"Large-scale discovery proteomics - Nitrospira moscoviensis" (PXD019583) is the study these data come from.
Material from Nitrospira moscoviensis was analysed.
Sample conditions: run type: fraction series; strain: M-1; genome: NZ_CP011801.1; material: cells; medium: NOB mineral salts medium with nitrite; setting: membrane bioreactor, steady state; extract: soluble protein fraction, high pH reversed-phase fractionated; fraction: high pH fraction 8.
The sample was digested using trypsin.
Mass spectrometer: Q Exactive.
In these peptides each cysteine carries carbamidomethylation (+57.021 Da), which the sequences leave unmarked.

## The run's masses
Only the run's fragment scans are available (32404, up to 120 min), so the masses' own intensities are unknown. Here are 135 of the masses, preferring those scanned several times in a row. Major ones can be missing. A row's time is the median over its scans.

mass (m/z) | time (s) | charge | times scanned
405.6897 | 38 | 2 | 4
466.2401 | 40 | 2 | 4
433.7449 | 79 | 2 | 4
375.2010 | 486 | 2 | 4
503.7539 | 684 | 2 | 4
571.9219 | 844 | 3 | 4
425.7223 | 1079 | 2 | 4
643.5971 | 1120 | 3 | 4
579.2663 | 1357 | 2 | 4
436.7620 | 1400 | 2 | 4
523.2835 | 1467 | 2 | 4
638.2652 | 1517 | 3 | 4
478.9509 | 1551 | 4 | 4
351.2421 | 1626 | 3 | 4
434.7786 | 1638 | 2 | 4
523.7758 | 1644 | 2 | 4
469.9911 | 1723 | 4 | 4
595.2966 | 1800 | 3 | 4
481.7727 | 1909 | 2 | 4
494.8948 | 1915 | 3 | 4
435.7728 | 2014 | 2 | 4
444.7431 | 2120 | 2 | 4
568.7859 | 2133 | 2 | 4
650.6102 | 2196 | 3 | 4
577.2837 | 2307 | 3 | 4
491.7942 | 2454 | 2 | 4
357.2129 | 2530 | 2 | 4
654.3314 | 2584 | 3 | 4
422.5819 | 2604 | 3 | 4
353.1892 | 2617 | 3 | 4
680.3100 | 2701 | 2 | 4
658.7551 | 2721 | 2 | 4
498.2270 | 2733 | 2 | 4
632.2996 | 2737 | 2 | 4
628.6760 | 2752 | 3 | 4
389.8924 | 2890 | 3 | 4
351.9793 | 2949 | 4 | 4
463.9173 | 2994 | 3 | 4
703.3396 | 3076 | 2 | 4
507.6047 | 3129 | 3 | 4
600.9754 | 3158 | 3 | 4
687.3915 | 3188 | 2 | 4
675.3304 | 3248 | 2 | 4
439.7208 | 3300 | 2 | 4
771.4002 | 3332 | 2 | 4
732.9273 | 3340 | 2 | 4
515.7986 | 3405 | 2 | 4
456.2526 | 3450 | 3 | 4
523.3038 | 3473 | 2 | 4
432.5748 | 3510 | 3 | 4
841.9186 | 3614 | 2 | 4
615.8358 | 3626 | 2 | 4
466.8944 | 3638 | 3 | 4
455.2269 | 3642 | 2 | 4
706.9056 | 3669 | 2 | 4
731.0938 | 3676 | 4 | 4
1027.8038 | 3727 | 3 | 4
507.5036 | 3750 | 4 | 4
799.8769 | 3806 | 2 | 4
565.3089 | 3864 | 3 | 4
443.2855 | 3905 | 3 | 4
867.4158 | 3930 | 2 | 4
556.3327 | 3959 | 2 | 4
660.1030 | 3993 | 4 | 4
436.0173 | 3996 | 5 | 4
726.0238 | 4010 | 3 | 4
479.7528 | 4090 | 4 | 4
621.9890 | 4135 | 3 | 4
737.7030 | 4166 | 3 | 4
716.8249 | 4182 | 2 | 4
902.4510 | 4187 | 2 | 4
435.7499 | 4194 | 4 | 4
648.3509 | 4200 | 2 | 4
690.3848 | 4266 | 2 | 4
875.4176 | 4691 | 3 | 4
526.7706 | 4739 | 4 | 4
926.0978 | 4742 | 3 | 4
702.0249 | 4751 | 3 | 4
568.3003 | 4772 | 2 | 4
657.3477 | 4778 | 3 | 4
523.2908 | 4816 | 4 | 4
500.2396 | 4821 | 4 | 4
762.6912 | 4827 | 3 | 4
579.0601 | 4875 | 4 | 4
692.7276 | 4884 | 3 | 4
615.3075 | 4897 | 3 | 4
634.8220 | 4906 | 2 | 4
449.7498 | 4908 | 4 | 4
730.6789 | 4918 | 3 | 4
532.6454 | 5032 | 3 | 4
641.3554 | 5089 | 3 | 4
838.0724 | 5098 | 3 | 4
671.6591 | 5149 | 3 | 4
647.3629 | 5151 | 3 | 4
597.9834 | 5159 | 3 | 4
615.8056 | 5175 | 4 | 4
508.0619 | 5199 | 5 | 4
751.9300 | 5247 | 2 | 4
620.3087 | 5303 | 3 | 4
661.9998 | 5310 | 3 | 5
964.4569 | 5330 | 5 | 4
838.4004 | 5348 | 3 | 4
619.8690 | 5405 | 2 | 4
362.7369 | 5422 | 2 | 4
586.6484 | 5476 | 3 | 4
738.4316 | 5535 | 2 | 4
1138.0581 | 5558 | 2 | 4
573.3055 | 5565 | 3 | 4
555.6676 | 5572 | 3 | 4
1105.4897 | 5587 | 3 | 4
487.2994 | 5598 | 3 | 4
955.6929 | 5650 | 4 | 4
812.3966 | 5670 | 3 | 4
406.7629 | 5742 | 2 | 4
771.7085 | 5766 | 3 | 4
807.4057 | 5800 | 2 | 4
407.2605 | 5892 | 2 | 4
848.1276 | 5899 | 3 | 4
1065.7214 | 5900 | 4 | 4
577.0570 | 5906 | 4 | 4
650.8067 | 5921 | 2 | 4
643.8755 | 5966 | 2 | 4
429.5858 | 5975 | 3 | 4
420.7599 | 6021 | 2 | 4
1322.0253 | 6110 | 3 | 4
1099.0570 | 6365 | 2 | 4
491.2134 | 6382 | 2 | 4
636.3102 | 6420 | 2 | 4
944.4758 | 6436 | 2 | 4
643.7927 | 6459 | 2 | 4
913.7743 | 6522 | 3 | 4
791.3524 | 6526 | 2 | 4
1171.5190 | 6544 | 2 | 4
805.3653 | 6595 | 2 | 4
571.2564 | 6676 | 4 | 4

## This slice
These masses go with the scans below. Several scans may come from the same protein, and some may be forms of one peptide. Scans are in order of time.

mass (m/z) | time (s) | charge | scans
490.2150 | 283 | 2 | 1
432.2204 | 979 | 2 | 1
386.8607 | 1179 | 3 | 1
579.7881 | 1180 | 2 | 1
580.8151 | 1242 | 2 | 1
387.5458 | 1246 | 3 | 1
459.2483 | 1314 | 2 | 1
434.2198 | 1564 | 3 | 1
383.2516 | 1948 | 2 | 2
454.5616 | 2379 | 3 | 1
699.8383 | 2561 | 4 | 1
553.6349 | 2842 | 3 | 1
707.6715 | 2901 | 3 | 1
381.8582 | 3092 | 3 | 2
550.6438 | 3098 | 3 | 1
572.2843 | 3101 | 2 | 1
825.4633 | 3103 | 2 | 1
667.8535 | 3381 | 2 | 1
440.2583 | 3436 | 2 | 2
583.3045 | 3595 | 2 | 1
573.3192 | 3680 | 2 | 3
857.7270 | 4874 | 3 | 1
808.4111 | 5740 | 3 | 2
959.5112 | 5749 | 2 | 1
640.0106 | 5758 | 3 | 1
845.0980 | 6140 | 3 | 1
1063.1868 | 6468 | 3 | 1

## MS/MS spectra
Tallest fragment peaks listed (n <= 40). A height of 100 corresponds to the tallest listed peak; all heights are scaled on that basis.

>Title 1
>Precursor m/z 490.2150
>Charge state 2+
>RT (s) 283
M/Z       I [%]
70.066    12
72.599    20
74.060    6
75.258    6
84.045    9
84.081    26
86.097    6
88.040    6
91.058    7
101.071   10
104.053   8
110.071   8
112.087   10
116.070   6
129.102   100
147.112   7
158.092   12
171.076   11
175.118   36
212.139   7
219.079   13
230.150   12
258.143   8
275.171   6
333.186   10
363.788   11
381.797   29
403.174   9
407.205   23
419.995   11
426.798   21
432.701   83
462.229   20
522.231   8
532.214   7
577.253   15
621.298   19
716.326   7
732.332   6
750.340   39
Sequences that fit:
1. DMRDEGTR - firm
From: Chemotaxis methyl-accepting receptor HlyB-like 4HB MCP domain-containing protein (NITMOv2_4295, A0A0K2GJ58)
Marked peaks:
175.118  y1
333.186  y3
462.229  y4
577.253  y5
432.701  y7^2
403.174  b3
158.092  y1-NH3
716.326  y6-NH3
88.040  a1
219.079  a2
532.214  MRDE internal
74.060  imm(T)
84.045  imm(E-H2O)
104.053  imm(M)
112.087  imm(R-NH3)
Probable co-eluting peptide: TKEVDTMR, 2+, precursor 490.25. Ions: b2 230.150, y3 407.205, y4 522.231, y5 621.298, y6 750.340

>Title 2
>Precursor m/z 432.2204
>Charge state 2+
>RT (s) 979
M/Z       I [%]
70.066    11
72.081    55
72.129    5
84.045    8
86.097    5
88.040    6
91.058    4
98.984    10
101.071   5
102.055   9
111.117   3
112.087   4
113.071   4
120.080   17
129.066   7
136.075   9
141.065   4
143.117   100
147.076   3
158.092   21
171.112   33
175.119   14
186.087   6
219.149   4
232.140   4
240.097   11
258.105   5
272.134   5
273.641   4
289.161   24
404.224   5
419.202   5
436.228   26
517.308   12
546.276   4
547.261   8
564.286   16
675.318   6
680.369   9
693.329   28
Sequences that fit:
1. AVEQFGGR - firm
From: 3-deoxy-manno-octulosonate cytidylyltransferase (kdsB, A0A0K2GFS3)
Marked peaks:
175.119  y1
232.140  y2
289.161  y3
436.228  y4
564.286  y5
693.329  y6
171.112  b2
158.092  y1-NH3
272.134  y3-NH3
419.202  y4-NH3
547.261  y5-NH3
675.318  y6-H2O
143.117  a2
240.097  EQ-H2O internal
258.105  EQ internal
72.081  imm(V)
84.045  imm(E-H2O)
101.071  imm(Q)
102.055  imm(E)
112.087  imm(R-NH3)
120.080  imm(F)

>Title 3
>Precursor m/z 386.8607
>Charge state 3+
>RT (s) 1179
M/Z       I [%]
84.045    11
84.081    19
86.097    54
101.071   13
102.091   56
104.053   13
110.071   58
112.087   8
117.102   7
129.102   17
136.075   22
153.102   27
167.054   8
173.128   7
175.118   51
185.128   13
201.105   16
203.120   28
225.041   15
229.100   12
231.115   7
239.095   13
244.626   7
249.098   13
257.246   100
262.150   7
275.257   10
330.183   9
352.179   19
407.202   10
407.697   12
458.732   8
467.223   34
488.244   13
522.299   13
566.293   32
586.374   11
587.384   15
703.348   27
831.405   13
Sequences that fit:
1. PMVQHVYER - firm
From: 3-deoxy-manno-octulosonate cytidylyltransferase (kdsB, A0A0K2GFS3)
Marked peaks:
175.118  y1
467.223  y3
566.293  y4
703.348  y5
352.179  y5^2
831.405  y6
229.100  b2
407.202  y6-H2O^2
407.697  y6-NH3^2
201.105  a2
84.045  imm(E-H2O)
101.071  imm(Q)
104.053  imm(M)
110.071  imm(H)
112.087  imm(R-NH3)
136.075  imm(Y)

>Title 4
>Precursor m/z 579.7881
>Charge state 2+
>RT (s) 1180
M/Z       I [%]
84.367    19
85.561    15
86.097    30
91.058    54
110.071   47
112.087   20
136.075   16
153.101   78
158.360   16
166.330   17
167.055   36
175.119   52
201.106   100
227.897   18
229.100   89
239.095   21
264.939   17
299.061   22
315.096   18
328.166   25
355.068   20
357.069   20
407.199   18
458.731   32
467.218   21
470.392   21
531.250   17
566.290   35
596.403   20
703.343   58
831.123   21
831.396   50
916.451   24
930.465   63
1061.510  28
Same neutral mass as scan 3, at another charge and at about the same time. Shared peaks include scan 3's b2, y1, y3, y4, y5 and y6.
Sequences that fit:
1. PMVQHVYER - firm
From: 3-deoxy-manno-octulosonate cytidylyltransferase (kdsB, A0A0K2GFS3)
Marked peaks:
175.119  y1
467.218  y3
566.290  y4
703.343  y5
831.396  y6
930.465  y7
1061.510  y8
531.250  y8^2
229.100  b2
328.166  b3
407.199  y6-H2O^2
201.106  a2
110.071  imm(H)
112.087  imm(R-NH3)
136.075  imm(Y)

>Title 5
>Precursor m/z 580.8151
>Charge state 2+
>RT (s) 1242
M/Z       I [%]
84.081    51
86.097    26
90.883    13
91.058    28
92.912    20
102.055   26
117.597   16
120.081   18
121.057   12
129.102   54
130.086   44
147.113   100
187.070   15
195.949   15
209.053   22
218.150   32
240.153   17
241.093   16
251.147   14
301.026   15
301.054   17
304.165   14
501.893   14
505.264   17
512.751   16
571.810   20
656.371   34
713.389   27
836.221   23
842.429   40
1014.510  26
Sequences that fit:
1. SRIDALGETAK - firm
From: Aspartate--tRNA(Asp/Asn) ligase (aspS, A0A0K2GA72)
Marked peaks:
147.113  y1
218.150  y2
505.264  y5
656.371  b6
713.389  b7
842.429  b8
1014.510  b10
129.102  y1-H2O
130.086  y1-NH3
571.810  parent-H2O^2
187.070  DA internal
84.081  imm(K-NH3)
86.097  imm(L/I)
102.055  imm(E)

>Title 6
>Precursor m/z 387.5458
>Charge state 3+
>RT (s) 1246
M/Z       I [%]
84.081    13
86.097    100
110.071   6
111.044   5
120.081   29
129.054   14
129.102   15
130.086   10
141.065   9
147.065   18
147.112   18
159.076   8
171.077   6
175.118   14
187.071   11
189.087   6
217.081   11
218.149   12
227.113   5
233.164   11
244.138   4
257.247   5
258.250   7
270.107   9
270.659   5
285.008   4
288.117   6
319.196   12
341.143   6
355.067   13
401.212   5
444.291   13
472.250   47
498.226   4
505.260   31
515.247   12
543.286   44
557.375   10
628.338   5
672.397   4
The same neutral mass as scan 5, at another charge and at about the same time. The peaks in common include scan 5's y1, y2 and y5.
Sequences that fit:
1. SRIDALGETAK - firm
From: Aspartate--tRNA(Asp/Asn) ligase (aspS, A0A0K2GA72)
Marked peaks:
147.112  y1
218.149  y2
319.196  y3
505.260  y5
244.138  b2
472.250  b4
543.286  b5
129.102  y1-H2O
130.086  y1-NH3
227.113  b2-NH3
159.076  DA-CO internal
187.071  DA internal
270.107  GET-H2O internal
288.117  GET internal
84.081  imm(K-NH3)
86.097  imm(L/I)

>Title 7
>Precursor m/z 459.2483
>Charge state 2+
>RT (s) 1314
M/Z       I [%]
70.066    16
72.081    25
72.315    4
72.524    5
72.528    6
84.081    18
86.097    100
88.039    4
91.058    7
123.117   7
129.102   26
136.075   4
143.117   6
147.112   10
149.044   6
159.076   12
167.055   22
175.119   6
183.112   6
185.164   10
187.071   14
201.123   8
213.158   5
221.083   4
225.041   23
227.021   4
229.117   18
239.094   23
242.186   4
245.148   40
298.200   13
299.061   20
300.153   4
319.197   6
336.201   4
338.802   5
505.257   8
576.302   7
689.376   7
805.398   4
Against scan 6, this peptide measures about 243.13 Da lighter. The peaks in common include that scan's y1, y3 and y5. Shifted by that mass: scan 6's b4 to 229.117 (b2 here), b5 to 300.153 (b3 here).
Sequences that fit:
1. IDALGETAK - firm
From: Aspartate--tRNA(Asp/Asn) ligase (aspS, A0A0K2GA72)
Marked peaks:
147.112  y1
319.197  y3
505.257  y5
689.376  y7
229.117  b2
300.153  b3
129.102  y1-H2O
201.123  a2
84.081  imm(K-NH3)
86.097  imm(L/I)
88.039  imm(D)

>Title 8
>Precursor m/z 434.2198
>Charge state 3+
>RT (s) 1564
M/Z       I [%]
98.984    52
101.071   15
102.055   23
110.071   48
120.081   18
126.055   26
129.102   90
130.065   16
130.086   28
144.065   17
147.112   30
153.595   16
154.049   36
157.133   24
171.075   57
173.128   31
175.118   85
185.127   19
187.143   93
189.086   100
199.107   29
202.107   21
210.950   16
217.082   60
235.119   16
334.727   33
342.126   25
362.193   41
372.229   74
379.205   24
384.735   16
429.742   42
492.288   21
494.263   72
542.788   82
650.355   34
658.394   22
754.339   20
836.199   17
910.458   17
Sequences that fit:
1. SEPEDIEAVRR - firm
From: Chemotaxis methyl-accepting receptor HlyB-like 4HB MCP domain-containing protein (NITMOv2_4295, A0A0K2GJ58)
Marked peaks:
175.118  y1
372.229  y6^2
429.742  y7^2
494.263  y8^2
542.788  y9^2
362.193  y9^3
217.082  b2
189.086  a2
342.126  PED internal
102.055  imm(E)

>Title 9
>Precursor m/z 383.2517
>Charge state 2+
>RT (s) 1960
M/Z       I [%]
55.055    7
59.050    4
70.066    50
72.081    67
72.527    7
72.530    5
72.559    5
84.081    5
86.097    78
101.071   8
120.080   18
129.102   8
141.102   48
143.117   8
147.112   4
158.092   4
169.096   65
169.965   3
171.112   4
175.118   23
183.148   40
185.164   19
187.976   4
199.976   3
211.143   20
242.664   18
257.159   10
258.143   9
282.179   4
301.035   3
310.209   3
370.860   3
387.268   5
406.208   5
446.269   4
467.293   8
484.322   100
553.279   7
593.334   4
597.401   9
Sequences that fit:
1. APIPLVR - firm
From: 3-deoxy-manno-octulosonate cytidylyltransferase (kdsB, A0A0K2GFS3)
Marked peaks:
175.118  y1
387.268  y3
484.322  y4
242.664  y4^2
597.401  y5
169.096  b2
282.179  b3
158.092  y1-NH3
257.159  y2-NH3
467.293  y4-NH3
141.102  a2
183.148  PI-CO internal
211.143  PI internal
310.209  PLV internal
70.066  imm(P)
72.081  imm(V)
86.097  imm(L/I)

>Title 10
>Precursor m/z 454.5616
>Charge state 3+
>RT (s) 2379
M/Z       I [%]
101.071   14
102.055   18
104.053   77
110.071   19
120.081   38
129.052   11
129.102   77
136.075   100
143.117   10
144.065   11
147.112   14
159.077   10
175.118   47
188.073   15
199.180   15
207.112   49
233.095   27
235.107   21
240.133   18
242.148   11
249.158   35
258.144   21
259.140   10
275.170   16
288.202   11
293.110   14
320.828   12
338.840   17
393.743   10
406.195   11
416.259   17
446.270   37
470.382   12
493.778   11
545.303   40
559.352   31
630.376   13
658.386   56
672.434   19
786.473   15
Sequences that fit:
1. MEDAEKLEQLR - firm
From: 3-deoxy-manno-octulosonate cytidylyltransferase (kdsB, A0A0K2GFS3)
Marked peaks:
175.118  y1
288.202  y2
416.259  y3
545.303  y4
658.386  y5
786.473  y6
393.743  y6^2
493.778  y8^2
233.095  a2
101.071  imm(Q)
102.055  imm(E)
104.053  imm(M)

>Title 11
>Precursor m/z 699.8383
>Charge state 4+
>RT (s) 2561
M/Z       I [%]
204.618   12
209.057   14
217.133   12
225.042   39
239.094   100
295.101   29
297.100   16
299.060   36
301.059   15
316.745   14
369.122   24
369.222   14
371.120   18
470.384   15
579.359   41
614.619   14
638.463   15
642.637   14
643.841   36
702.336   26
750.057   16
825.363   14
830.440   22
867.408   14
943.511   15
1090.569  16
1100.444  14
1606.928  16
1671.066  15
Sequences that fit:
1. TPPDREEPSEVDGTPVSASHEPLPPR - tentative
From: Chemotaxis methyl-accepting receptor HlyB-like 4HB MCP domain-containing protein (NITMOv2_4295, A0A0K2GJ58), if the peptide is right
Marked peaks:
369.222  y3
579.359  y5
1090.569  y10
643.841  y12^2
825.363  b7

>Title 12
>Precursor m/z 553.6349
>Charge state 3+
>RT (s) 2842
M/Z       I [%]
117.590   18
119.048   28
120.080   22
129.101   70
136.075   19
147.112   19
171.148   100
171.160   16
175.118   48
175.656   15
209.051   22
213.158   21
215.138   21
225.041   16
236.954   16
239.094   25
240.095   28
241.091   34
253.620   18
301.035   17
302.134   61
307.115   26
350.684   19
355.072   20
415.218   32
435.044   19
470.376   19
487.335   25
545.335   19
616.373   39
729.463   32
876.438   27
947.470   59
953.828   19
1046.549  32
Sequences that fit:
1. VVSDVLVATDDERIK - good
From: 3-deoxy-manno-octulosonate cytidylyltransferase (kdsB, A0A0K2GFS3)
Marked peaks:
147.112  y1
545.335  y4
876.438  y7
947.470  y8
1046.549  y9
129.101  y1-H2O
171.148  a2
302.134  VSD internal
415.218  SDVL internal

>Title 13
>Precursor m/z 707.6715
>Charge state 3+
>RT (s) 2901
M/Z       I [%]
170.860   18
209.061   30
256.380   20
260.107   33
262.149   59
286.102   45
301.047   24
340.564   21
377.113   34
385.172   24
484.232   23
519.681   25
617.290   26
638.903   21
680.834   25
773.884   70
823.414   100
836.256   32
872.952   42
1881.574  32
Sequences that fit:
1. SECVVSVTGQVMARPEESR - good
From: Aspartate--tRNA(Asp/Asn) ligase (aspS, A0A0K2GA72)
Marked peaks:
262.149  y2
617.290  y5
680.834  y12^2
773.884  y14^2
823.414  y15^2
872.952  y16^2
377.113  b3
260.107  CV internal

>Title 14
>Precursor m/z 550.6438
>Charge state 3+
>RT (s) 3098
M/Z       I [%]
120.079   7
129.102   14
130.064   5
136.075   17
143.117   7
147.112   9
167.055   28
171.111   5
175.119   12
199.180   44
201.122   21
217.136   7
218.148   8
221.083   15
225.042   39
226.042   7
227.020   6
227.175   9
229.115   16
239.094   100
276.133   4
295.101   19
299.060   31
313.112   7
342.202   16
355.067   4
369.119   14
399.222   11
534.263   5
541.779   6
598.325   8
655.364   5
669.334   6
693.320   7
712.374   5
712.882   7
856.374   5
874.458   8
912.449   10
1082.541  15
Sequences that fit:
1. ILDLLGIDKDQAHAK - firm
From: Aspartate--tRNA(Asp/Asn) ligase (aspS, A0A0K2GA72)
Marked peaks:
147.112  y1
218.148  y2
669.334  y6
399.222  y7^2
912.449  y8
1082.541  y10
541.779  y10^2
598.325  y11^2
712.374  y13^2
227.175  b2
342.202  b3
129.102  y1-H2O
201.122  y2-NH3
199.180  a2
712.882  y13^2+i

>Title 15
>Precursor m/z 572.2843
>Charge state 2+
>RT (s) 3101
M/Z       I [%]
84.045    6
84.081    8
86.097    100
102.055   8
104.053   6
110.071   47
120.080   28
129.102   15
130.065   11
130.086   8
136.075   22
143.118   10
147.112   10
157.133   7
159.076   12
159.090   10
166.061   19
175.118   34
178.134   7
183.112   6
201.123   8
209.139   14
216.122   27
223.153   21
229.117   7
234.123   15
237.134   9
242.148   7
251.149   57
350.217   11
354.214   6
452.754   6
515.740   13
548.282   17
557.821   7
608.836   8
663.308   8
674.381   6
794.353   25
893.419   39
Sequences that fit:
1. LHVMDLMER - firm
From: Aspartate--tRNA(Asp/Asn) ligase (aspS, A0A0K2GA72)
Marked peaks:
175.118  y1
548.282  y4
663.308  y5
794.353  y6
893.419  y7
515.740  y8^2
251.149  b2
350.217  b3
223.153  a2
201.123  DL-CO internal
209.139  HV-CO internal
229.117  DL internal
237.134  HV internal
84.045  imm(E-H2O)
86.097  imm(L/I)
102.055  imm(E)
104.053  imm(M)
110.071  imm(H)

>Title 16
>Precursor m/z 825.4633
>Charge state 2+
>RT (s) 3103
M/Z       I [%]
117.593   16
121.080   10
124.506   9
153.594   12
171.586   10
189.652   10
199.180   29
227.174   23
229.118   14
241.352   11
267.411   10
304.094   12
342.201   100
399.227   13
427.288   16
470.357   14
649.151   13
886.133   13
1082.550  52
Same neutral mass as scan 14, in a different charge state and at about the same time. Shared peaks include scan 14's b2, b3 and y10.
Sequences that fit:
1. ILDLLGIDKDQAHAK - tentative
From: Aspartate--tRNA(Asp/Asn) ligase (aspS, A0A0K2GA72), if the peptide is right
Marked peaks:
1082.550  y10
227.174  b2
342.201  b3
199.180  a2
229.118  LD internal
399.227  DLLG internal

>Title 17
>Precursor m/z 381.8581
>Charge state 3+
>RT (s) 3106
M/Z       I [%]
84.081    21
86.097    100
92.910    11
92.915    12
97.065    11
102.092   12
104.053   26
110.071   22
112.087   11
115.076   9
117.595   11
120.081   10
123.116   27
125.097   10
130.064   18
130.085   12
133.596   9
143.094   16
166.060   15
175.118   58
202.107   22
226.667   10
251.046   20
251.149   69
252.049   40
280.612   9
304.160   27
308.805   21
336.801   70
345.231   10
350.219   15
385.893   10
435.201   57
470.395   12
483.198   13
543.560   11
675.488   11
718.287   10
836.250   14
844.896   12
Same neutral mass as scan 15, in a different charge state and at about the same time. Shared peaks include that scan's b2, b3 and y1.
Sequences that fit:
1. LHVMDLMER - firm
From: Aspartate--tRNA(Asp/Asn) ligase (aspS, A0A0K2GA72)
Marked peaks:
175.118  y1
304.160  y2
435.201  y3
251.149  b2
350.219  b3
483.198  HVMD internal
86.097  imm(L/I)
104.053  imm(M)
110.071  imm(H)
112.087  imm(R-NH3)

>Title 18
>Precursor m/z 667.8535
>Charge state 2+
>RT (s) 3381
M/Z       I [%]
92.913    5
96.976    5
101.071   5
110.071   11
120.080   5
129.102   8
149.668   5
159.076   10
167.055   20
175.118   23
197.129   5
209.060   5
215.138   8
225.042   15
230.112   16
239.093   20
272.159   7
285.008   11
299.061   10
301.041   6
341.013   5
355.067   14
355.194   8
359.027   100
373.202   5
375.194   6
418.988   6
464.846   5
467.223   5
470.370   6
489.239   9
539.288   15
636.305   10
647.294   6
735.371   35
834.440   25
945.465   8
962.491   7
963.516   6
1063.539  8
Sequences that fit:
1. TGLTQVVFNAER - firm
From: Aspartate--tRNA(Asp/Asn) ligase (aspS, A0A0K2GA72)
Marked peaks:
175.118  y1
375.194  y3
489.239  y4
636.305  y5
735.371  y6
834.440  y7
962.491  y8
1063.539  y9
159.076  b2
272.159  b3
373.202  b4
945.465  y8-NH3
355.194  b4-H2O
101.071  imm(Q)
120.080  imm(F)

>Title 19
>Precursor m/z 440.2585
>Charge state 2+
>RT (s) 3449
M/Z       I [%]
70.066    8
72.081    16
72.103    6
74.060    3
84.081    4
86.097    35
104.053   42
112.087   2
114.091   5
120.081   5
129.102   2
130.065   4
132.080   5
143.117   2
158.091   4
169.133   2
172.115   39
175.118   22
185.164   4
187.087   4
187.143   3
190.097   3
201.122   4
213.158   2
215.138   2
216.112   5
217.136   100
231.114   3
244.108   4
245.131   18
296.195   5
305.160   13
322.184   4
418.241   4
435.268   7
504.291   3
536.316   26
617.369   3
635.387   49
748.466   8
Sequences that fit:
1. MIVTIFR - firm
From: Aspartate--tRNA(Asp/Asn) ligase (aspS, A0A0K2GA72)
Marked peaks:
175.118  y1
322.184  y2
435.268  y3
536.316  y4
635.387  y5
748.466  y6
245.131  b2
158.091  y1-NH3
305.160  y2-NH3
418.241  y3-NH3
617.369  y5-H2O
217.136  a2
185.164  IV-CO internal
187.143  TI-CO internal
201.122  VT internal
213.158  IV internal
215.138  TI internal
72.081  imm(V)
74.060  imm(T)
86.097  imm(L/I)
104.053  imm(M)
112.087  imm(R-NH3)
120.081  imm(F)

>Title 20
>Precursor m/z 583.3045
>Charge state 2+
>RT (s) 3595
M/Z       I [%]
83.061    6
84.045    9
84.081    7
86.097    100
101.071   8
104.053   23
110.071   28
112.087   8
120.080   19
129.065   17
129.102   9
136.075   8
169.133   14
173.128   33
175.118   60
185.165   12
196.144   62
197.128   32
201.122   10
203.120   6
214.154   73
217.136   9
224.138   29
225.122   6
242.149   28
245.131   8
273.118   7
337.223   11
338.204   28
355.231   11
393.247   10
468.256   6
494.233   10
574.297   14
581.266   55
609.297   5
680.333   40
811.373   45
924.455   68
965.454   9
Sequences that fit:
1. QILMVSGFDR - firm
From: Aspartate--tRNA(Asp/Asn) ligase (aspS, A0A0K2GA72)
Marked peaks:
175.118  y1
494.233  y4
581.266  y5
680.333  y6
811.373  y7
924.455  y8
242.149  b2
355.231  b3
273.118  y2-NH3
224.138  b2-H2O
225.122  b2-NH3
337.223  b3-H2O
338.204  b3-NH3
101.071  a1
214.154  a2
574.297  parent-H2O^2
217.136  LM-CO internal
245.131  LM internal
84.045  imm(Q-NH3)
86.097  imm(L/I)
104.053  imm(M)
112.087  imm(R-NH3)
120.080  imm(F)

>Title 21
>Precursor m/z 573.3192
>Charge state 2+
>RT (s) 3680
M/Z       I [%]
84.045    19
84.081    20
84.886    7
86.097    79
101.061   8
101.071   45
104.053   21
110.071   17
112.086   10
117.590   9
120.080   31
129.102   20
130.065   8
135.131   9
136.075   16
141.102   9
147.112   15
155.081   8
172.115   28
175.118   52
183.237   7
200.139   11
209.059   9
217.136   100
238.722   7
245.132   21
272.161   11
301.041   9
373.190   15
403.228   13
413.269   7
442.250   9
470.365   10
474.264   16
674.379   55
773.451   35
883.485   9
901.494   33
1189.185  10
Sequences that fit:
1. MIQVSLALDR - firm
From: Chemotaxis methyl-accepting receptor HlyB-like 4HB MCP domain-containing protein (NITMOv2_4295, A0A0K2GJ58)
Marked peaks:
175.118  y1
403.228  y3
474.264  y4
674.379  y6
773.451  y7
901.494  y8
245.132  b2
373.190  b3
883.485  y8-H2O
442.250  y8-H2O^2
217.136  a2
272.161  SLA internal
84.045  imm(Q-NH3)
86.097  imm(L/I)
101.071  imm(Q)
104.053  imm(M)
112.086  imm(R-NH3)

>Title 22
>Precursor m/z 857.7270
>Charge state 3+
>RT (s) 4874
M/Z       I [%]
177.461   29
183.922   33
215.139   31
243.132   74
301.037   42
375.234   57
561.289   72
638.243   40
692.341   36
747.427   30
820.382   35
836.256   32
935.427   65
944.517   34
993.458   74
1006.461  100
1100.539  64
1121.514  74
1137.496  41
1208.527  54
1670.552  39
Sequences that fit:
1. IEAAVHENEQIEAMADQMADTVR - firm
From: Tetratricopeptide repeat protein (NITMOv2_3816, A0A0K2GGZ1)
Marked peaks:
375.234  y3
561.289  y5
692.341  y6
820.382  y7
935.427  y8
1006.461  y9
1137.496  y10
1208.527  y11
243.132  b2
993.458  b9
1121.514  b10
215.139  a2

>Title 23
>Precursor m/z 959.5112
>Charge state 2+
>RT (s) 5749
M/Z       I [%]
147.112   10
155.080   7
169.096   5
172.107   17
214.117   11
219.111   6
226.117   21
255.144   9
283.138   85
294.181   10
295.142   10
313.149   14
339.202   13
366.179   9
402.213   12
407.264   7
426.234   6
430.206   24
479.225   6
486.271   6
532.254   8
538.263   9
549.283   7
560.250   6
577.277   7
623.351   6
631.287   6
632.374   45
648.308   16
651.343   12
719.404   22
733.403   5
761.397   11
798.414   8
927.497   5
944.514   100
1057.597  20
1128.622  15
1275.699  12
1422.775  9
Sequences that fit:
1. VNPGQFFALPQSPQLFK - firm
From: Aspartate--tRNA(Asp/Asn) ligase (aspS, A0A0K2GA72)
Marked peaks:
147.112  y1
294.181  y2
407.264  y3
632.374  y5
719.404  y6
944.514  y8
1057.597  y9
1128.622  y10
1275.699  y11
1422.775  y12
214.117  b2
927.497  y8-NH3
479.225  b5-NH3
155.080  PG internal
219.111  FA internal
226.117  PQ internal
283.138  PGQ internal
295.142  FF internal
313.149  PQS internal
339.202  LPQ internal
366.179  FFA internal
426.234  LPQS internal
430.206  PGQF internal
486.271  PQLF internal
577.277  PGQFF internal
648.308  PGQFFA internal
651.343  PQSPQL internal

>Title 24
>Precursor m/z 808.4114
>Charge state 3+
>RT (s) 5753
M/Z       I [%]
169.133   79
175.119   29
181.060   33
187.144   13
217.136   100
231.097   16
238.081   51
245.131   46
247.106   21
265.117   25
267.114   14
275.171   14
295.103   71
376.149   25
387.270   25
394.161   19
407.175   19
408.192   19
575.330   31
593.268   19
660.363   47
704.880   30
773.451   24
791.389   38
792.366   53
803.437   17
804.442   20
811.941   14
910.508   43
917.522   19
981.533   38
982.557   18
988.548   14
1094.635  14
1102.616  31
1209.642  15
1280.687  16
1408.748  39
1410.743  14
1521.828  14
Sequences that fit:
1. IMYTEYTLGAADLAHISADVIR - firm
From: Chemotaxis methyl-accepting receptor HlyB-like 4HB MCP domain-containing protein (NITMOv2_4295, A0A0K2GJ58)
Marked peaks:
175.119  y1
387.270  y3
660.363  y6
773.451  y7
910.508  y8
981.533  y9
1094.635  y10
1209.642  y11
1280.687  y12
1408.748  y14
704.880  y14^2
1521.828  y15
811.941  y16^2
245.131  b2
408.192  b3
803.437  y16-NH3^2
217.136  a2
231.097  TE internal
247.106  YT-H2O internal
265.117  YT internal
376.149  YTE-H2O internal
394.161  YTE internal

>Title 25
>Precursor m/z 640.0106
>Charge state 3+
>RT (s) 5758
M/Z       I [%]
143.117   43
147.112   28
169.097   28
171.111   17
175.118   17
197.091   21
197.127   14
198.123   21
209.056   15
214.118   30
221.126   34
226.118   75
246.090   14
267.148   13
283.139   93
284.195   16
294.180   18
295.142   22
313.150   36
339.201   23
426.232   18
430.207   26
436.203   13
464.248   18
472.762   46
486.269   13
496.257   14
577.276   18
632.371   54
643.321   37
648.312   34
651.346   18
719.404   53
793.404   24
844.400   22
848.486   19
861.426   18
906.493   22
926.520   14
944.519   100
Same neutral mass as scan 23, in a different charge state and at about the same time. The peaks in common include scan 23's b2, y1, y2, y5, y6 and y8.
Sequences that fit:
1. VNPGQFFALPQSPQLFK - firm
From: Aspartate--tRNA(Asp/Asn) ligase (aspS, A0A0K2GA72)
Marked peaks:
147.112  y1
294.180  y2
632.371  y5
719.404  y6
944.519  y8
472.762  y8^2
214.118  b2
496.257  b5
643.321  b6
861.426  b8
926.520  y8-H2O
464.248  y8-NH3^2
197.091  b2-NH3
844.400  b8-NH3
198.123  PQ-CO internal
226.118  PQ internal
267.148  FF-CO internal
283.139  PGQ internal
295.142  FF internal
313.150  PQS internal
339.201  LPQ internal
426.232  LPQS internal
430.207  PGQF internal
486.269  PQLF internal
577.276  PGQFF internal
648.312  PGQFFA internal
651.346  PQSPQL internal

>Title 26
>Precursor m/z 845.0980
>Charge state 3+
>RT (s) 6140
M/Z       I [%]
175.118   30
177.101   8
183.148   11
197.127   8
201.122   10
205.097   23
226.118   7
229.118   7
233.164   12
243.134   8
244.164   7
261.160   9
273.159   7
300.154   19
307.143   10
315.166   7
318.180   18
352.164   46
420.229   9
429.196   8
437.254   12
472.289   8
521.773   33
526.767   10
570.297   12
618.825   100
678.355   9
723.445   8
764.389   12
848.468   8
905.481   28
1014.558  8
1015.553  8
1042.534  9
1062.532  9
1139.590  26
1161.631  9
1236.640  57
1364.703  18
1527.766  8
Sequences that fit:
1. FGFLLDALEYGAPPHGGIAFGLDR - firm
From: Aspartate--tRNA(Asp/Asn) ligase (aspS, A0A0K2GA72)
Marked peaks:
175.118  y1
678.355  y6
905.481  y9
1042.534  y10
521.773  y10^2
1139.590  y11
570.297  y11^2
1236.640  y12
618.825  y12^2
1364.703  y14
1527.766  y15
205.097  b2
352.164  b3
764.389  b7
177.101  a2
201.122  LD-CO internal
226.118  GAP internal
229.118  LD internal
233.164  FL-CO internal
243.134  LE internal
261.160  FL internal
300.154  LDA internal
318.180  GFL internal
429.196  DALE internal

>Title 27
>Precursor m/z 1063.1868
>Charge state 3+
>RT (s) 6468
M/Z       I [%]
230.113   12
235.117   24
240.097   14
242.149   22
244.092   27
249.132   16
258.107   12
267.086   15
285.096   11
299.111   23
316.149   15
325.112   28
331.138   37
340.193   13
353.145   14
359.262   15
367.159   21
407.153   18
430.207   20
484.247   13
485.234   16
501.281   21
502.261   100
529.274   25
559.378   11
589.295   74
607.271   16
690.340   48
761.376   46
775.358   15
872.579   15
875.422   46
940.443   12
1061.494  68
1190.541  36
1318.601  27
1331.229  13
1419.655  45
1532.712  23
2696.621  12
Sequences that fit:
1. SLDQYFSVASTTIQLLTQEWNATSPTER as its M+1 isotope - good
From: Chemotaxis methyl-accepting receptor HlyB-like 4HB MCP domain-containing protein (NITMOv2_4295, A0A0K2GJ58)
Marked peaks:
502.261  y4
589.295  y5
690.340  y6
761.376  y7
875.422  y8
1061.494  y9
1190.541  y10
1318.601  y11
1419.655  y12
1532.712  y13
316.149  b3
607.271  b5
940.443  b8
484.247  y4-H2O
485.234  y4-NH3
230.113  TQ internal
240.097  QE-H2O internal
242.149  IQ internal
244.092  DQ internal
258.107  QE internal
407.153  DQY internal

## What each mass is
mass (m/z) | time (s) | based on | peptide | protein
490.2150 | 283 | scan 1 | DMRDEGTR | Chemotaxis methyl-accepting receptor HlyB-like 4HB MCP domain-containing protein (A0A0K2GJ58)
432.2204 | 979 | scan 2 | AVEQFGGR | kdsB
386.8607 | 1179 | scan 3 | PMVQHVYER | kdsB
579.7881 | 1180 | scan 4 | PMVQHVYER | kdsB
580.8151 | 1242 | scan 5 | SRIDALGETAK | aspS
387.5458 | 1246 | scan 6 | SRIDALGETAK | aspS
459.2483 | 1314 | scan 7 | IDALGETAK | aspS
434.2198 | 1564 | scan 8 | SEPEDIEAVRR | Chemotaxis methyl-accepting receptor HlyB-like 4HB MCP domain-containing protein (A0A0K2GJ58)
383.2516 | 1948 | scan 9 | APIPLVR | kdsB
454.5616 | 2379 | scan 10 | MEDAEKLEQLR | kdsB
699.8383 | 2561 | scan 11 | TPPDREEPSEVDGTPVSASHEPLPPR (uncertain) | Chemotaxis methyl-accepting receptor HlyB-like 4HB MCP domain-containing protein (A0A0K2GJ58), if the peptide is right
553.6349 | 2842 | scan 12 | VVSDVLVATDDERIK | kdsB
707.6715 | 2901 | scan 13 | SECVVSVTGQVMARPEESR | aspS
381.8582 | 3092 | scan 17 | LHVMDLMER | aspS
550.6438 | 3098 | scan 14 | ILDLLGIDKDQAHAK | aspS
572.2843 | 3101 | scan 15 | LHVMDLMER | aspS
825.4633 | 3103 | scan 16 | ILDLLGIDKDQAHAK (uncertain) | aspS, if the peptide is right
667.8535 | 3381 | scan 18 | TGLTQVVFNAER | aspS
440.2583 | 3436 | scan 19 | MIVTIFR | aspS
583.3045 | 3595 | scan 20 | QILMVSGFDR | aspS
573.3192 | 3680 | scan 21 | MIQVSLALDR | Chemotaxis methyl-accepting receptor HlyB-like 4HB MCP domain-containing protein (A0A0K2GJ58)
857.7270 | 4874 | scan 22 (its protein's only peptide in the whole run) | IEAAVHENEQIEAMADQMADTVR | Tetratricopeptide repeat protein (A0A0K2GGZ1) (rests on one peptide)
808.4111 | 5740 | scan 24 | IMYTEYTLGAADLAHISADVIR | Chemotaxis methyl-accepting receptor HlyB-like 4HB MCP domain-containing protein (A0A0K2GJ58)
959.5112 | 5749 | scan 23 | VNPGQFFALPQSPQLFK | aspS
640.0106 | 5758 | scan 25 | VNPGQFFALPQSPQLFK | aspS
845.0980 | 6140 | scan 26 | FGFLLDALEYGAPPHGGIAFGLDR | aspS
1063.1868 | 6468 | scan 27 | SLDQYFSVASTTIQLLTQEWNATSPTER as its M+1 isotope | Chemotaxis methyl-accepting receptor HlyB-like 4HB MCP domain-containing protein (A0A0K2GJ58)

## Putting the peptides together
- Scans 1, 8, 21, 24 and 27: 5 peptides of Chemotaxis methyl-accepting receptor HlyB-like 4HB MCP domain-containing protein (NITMOv2_4295, A0A0K2GJ58). These scans cover residues 43-64, 115-153, 172-181 and 192-199 of its 260 residues. Scan 11 may belong here too.
- Scans 2, 3, 4, 9, 10 and 12: 5 peptides of 3-deoxy-manno-octulosonate cytidylyltransferase (kdsB, A0A0K2GFS3). These scans cover residues 33-41, 47-61, 63-70, 161-167 and 204-214 of its 266 residues.
- Scans 5, 6, 7, 13, 14, 15, 17, 18, 19, 20, 23, 25 and 26: 10 peptides of Aspartate--tRNA(Asp/Asn) ligase (aspS, A0A0K2GA72). These scans cover residues 44-55, 68-86, 187-213, 247-262, 337-347 and 499-537 of its 587 residues. Scan 16 may belong here too.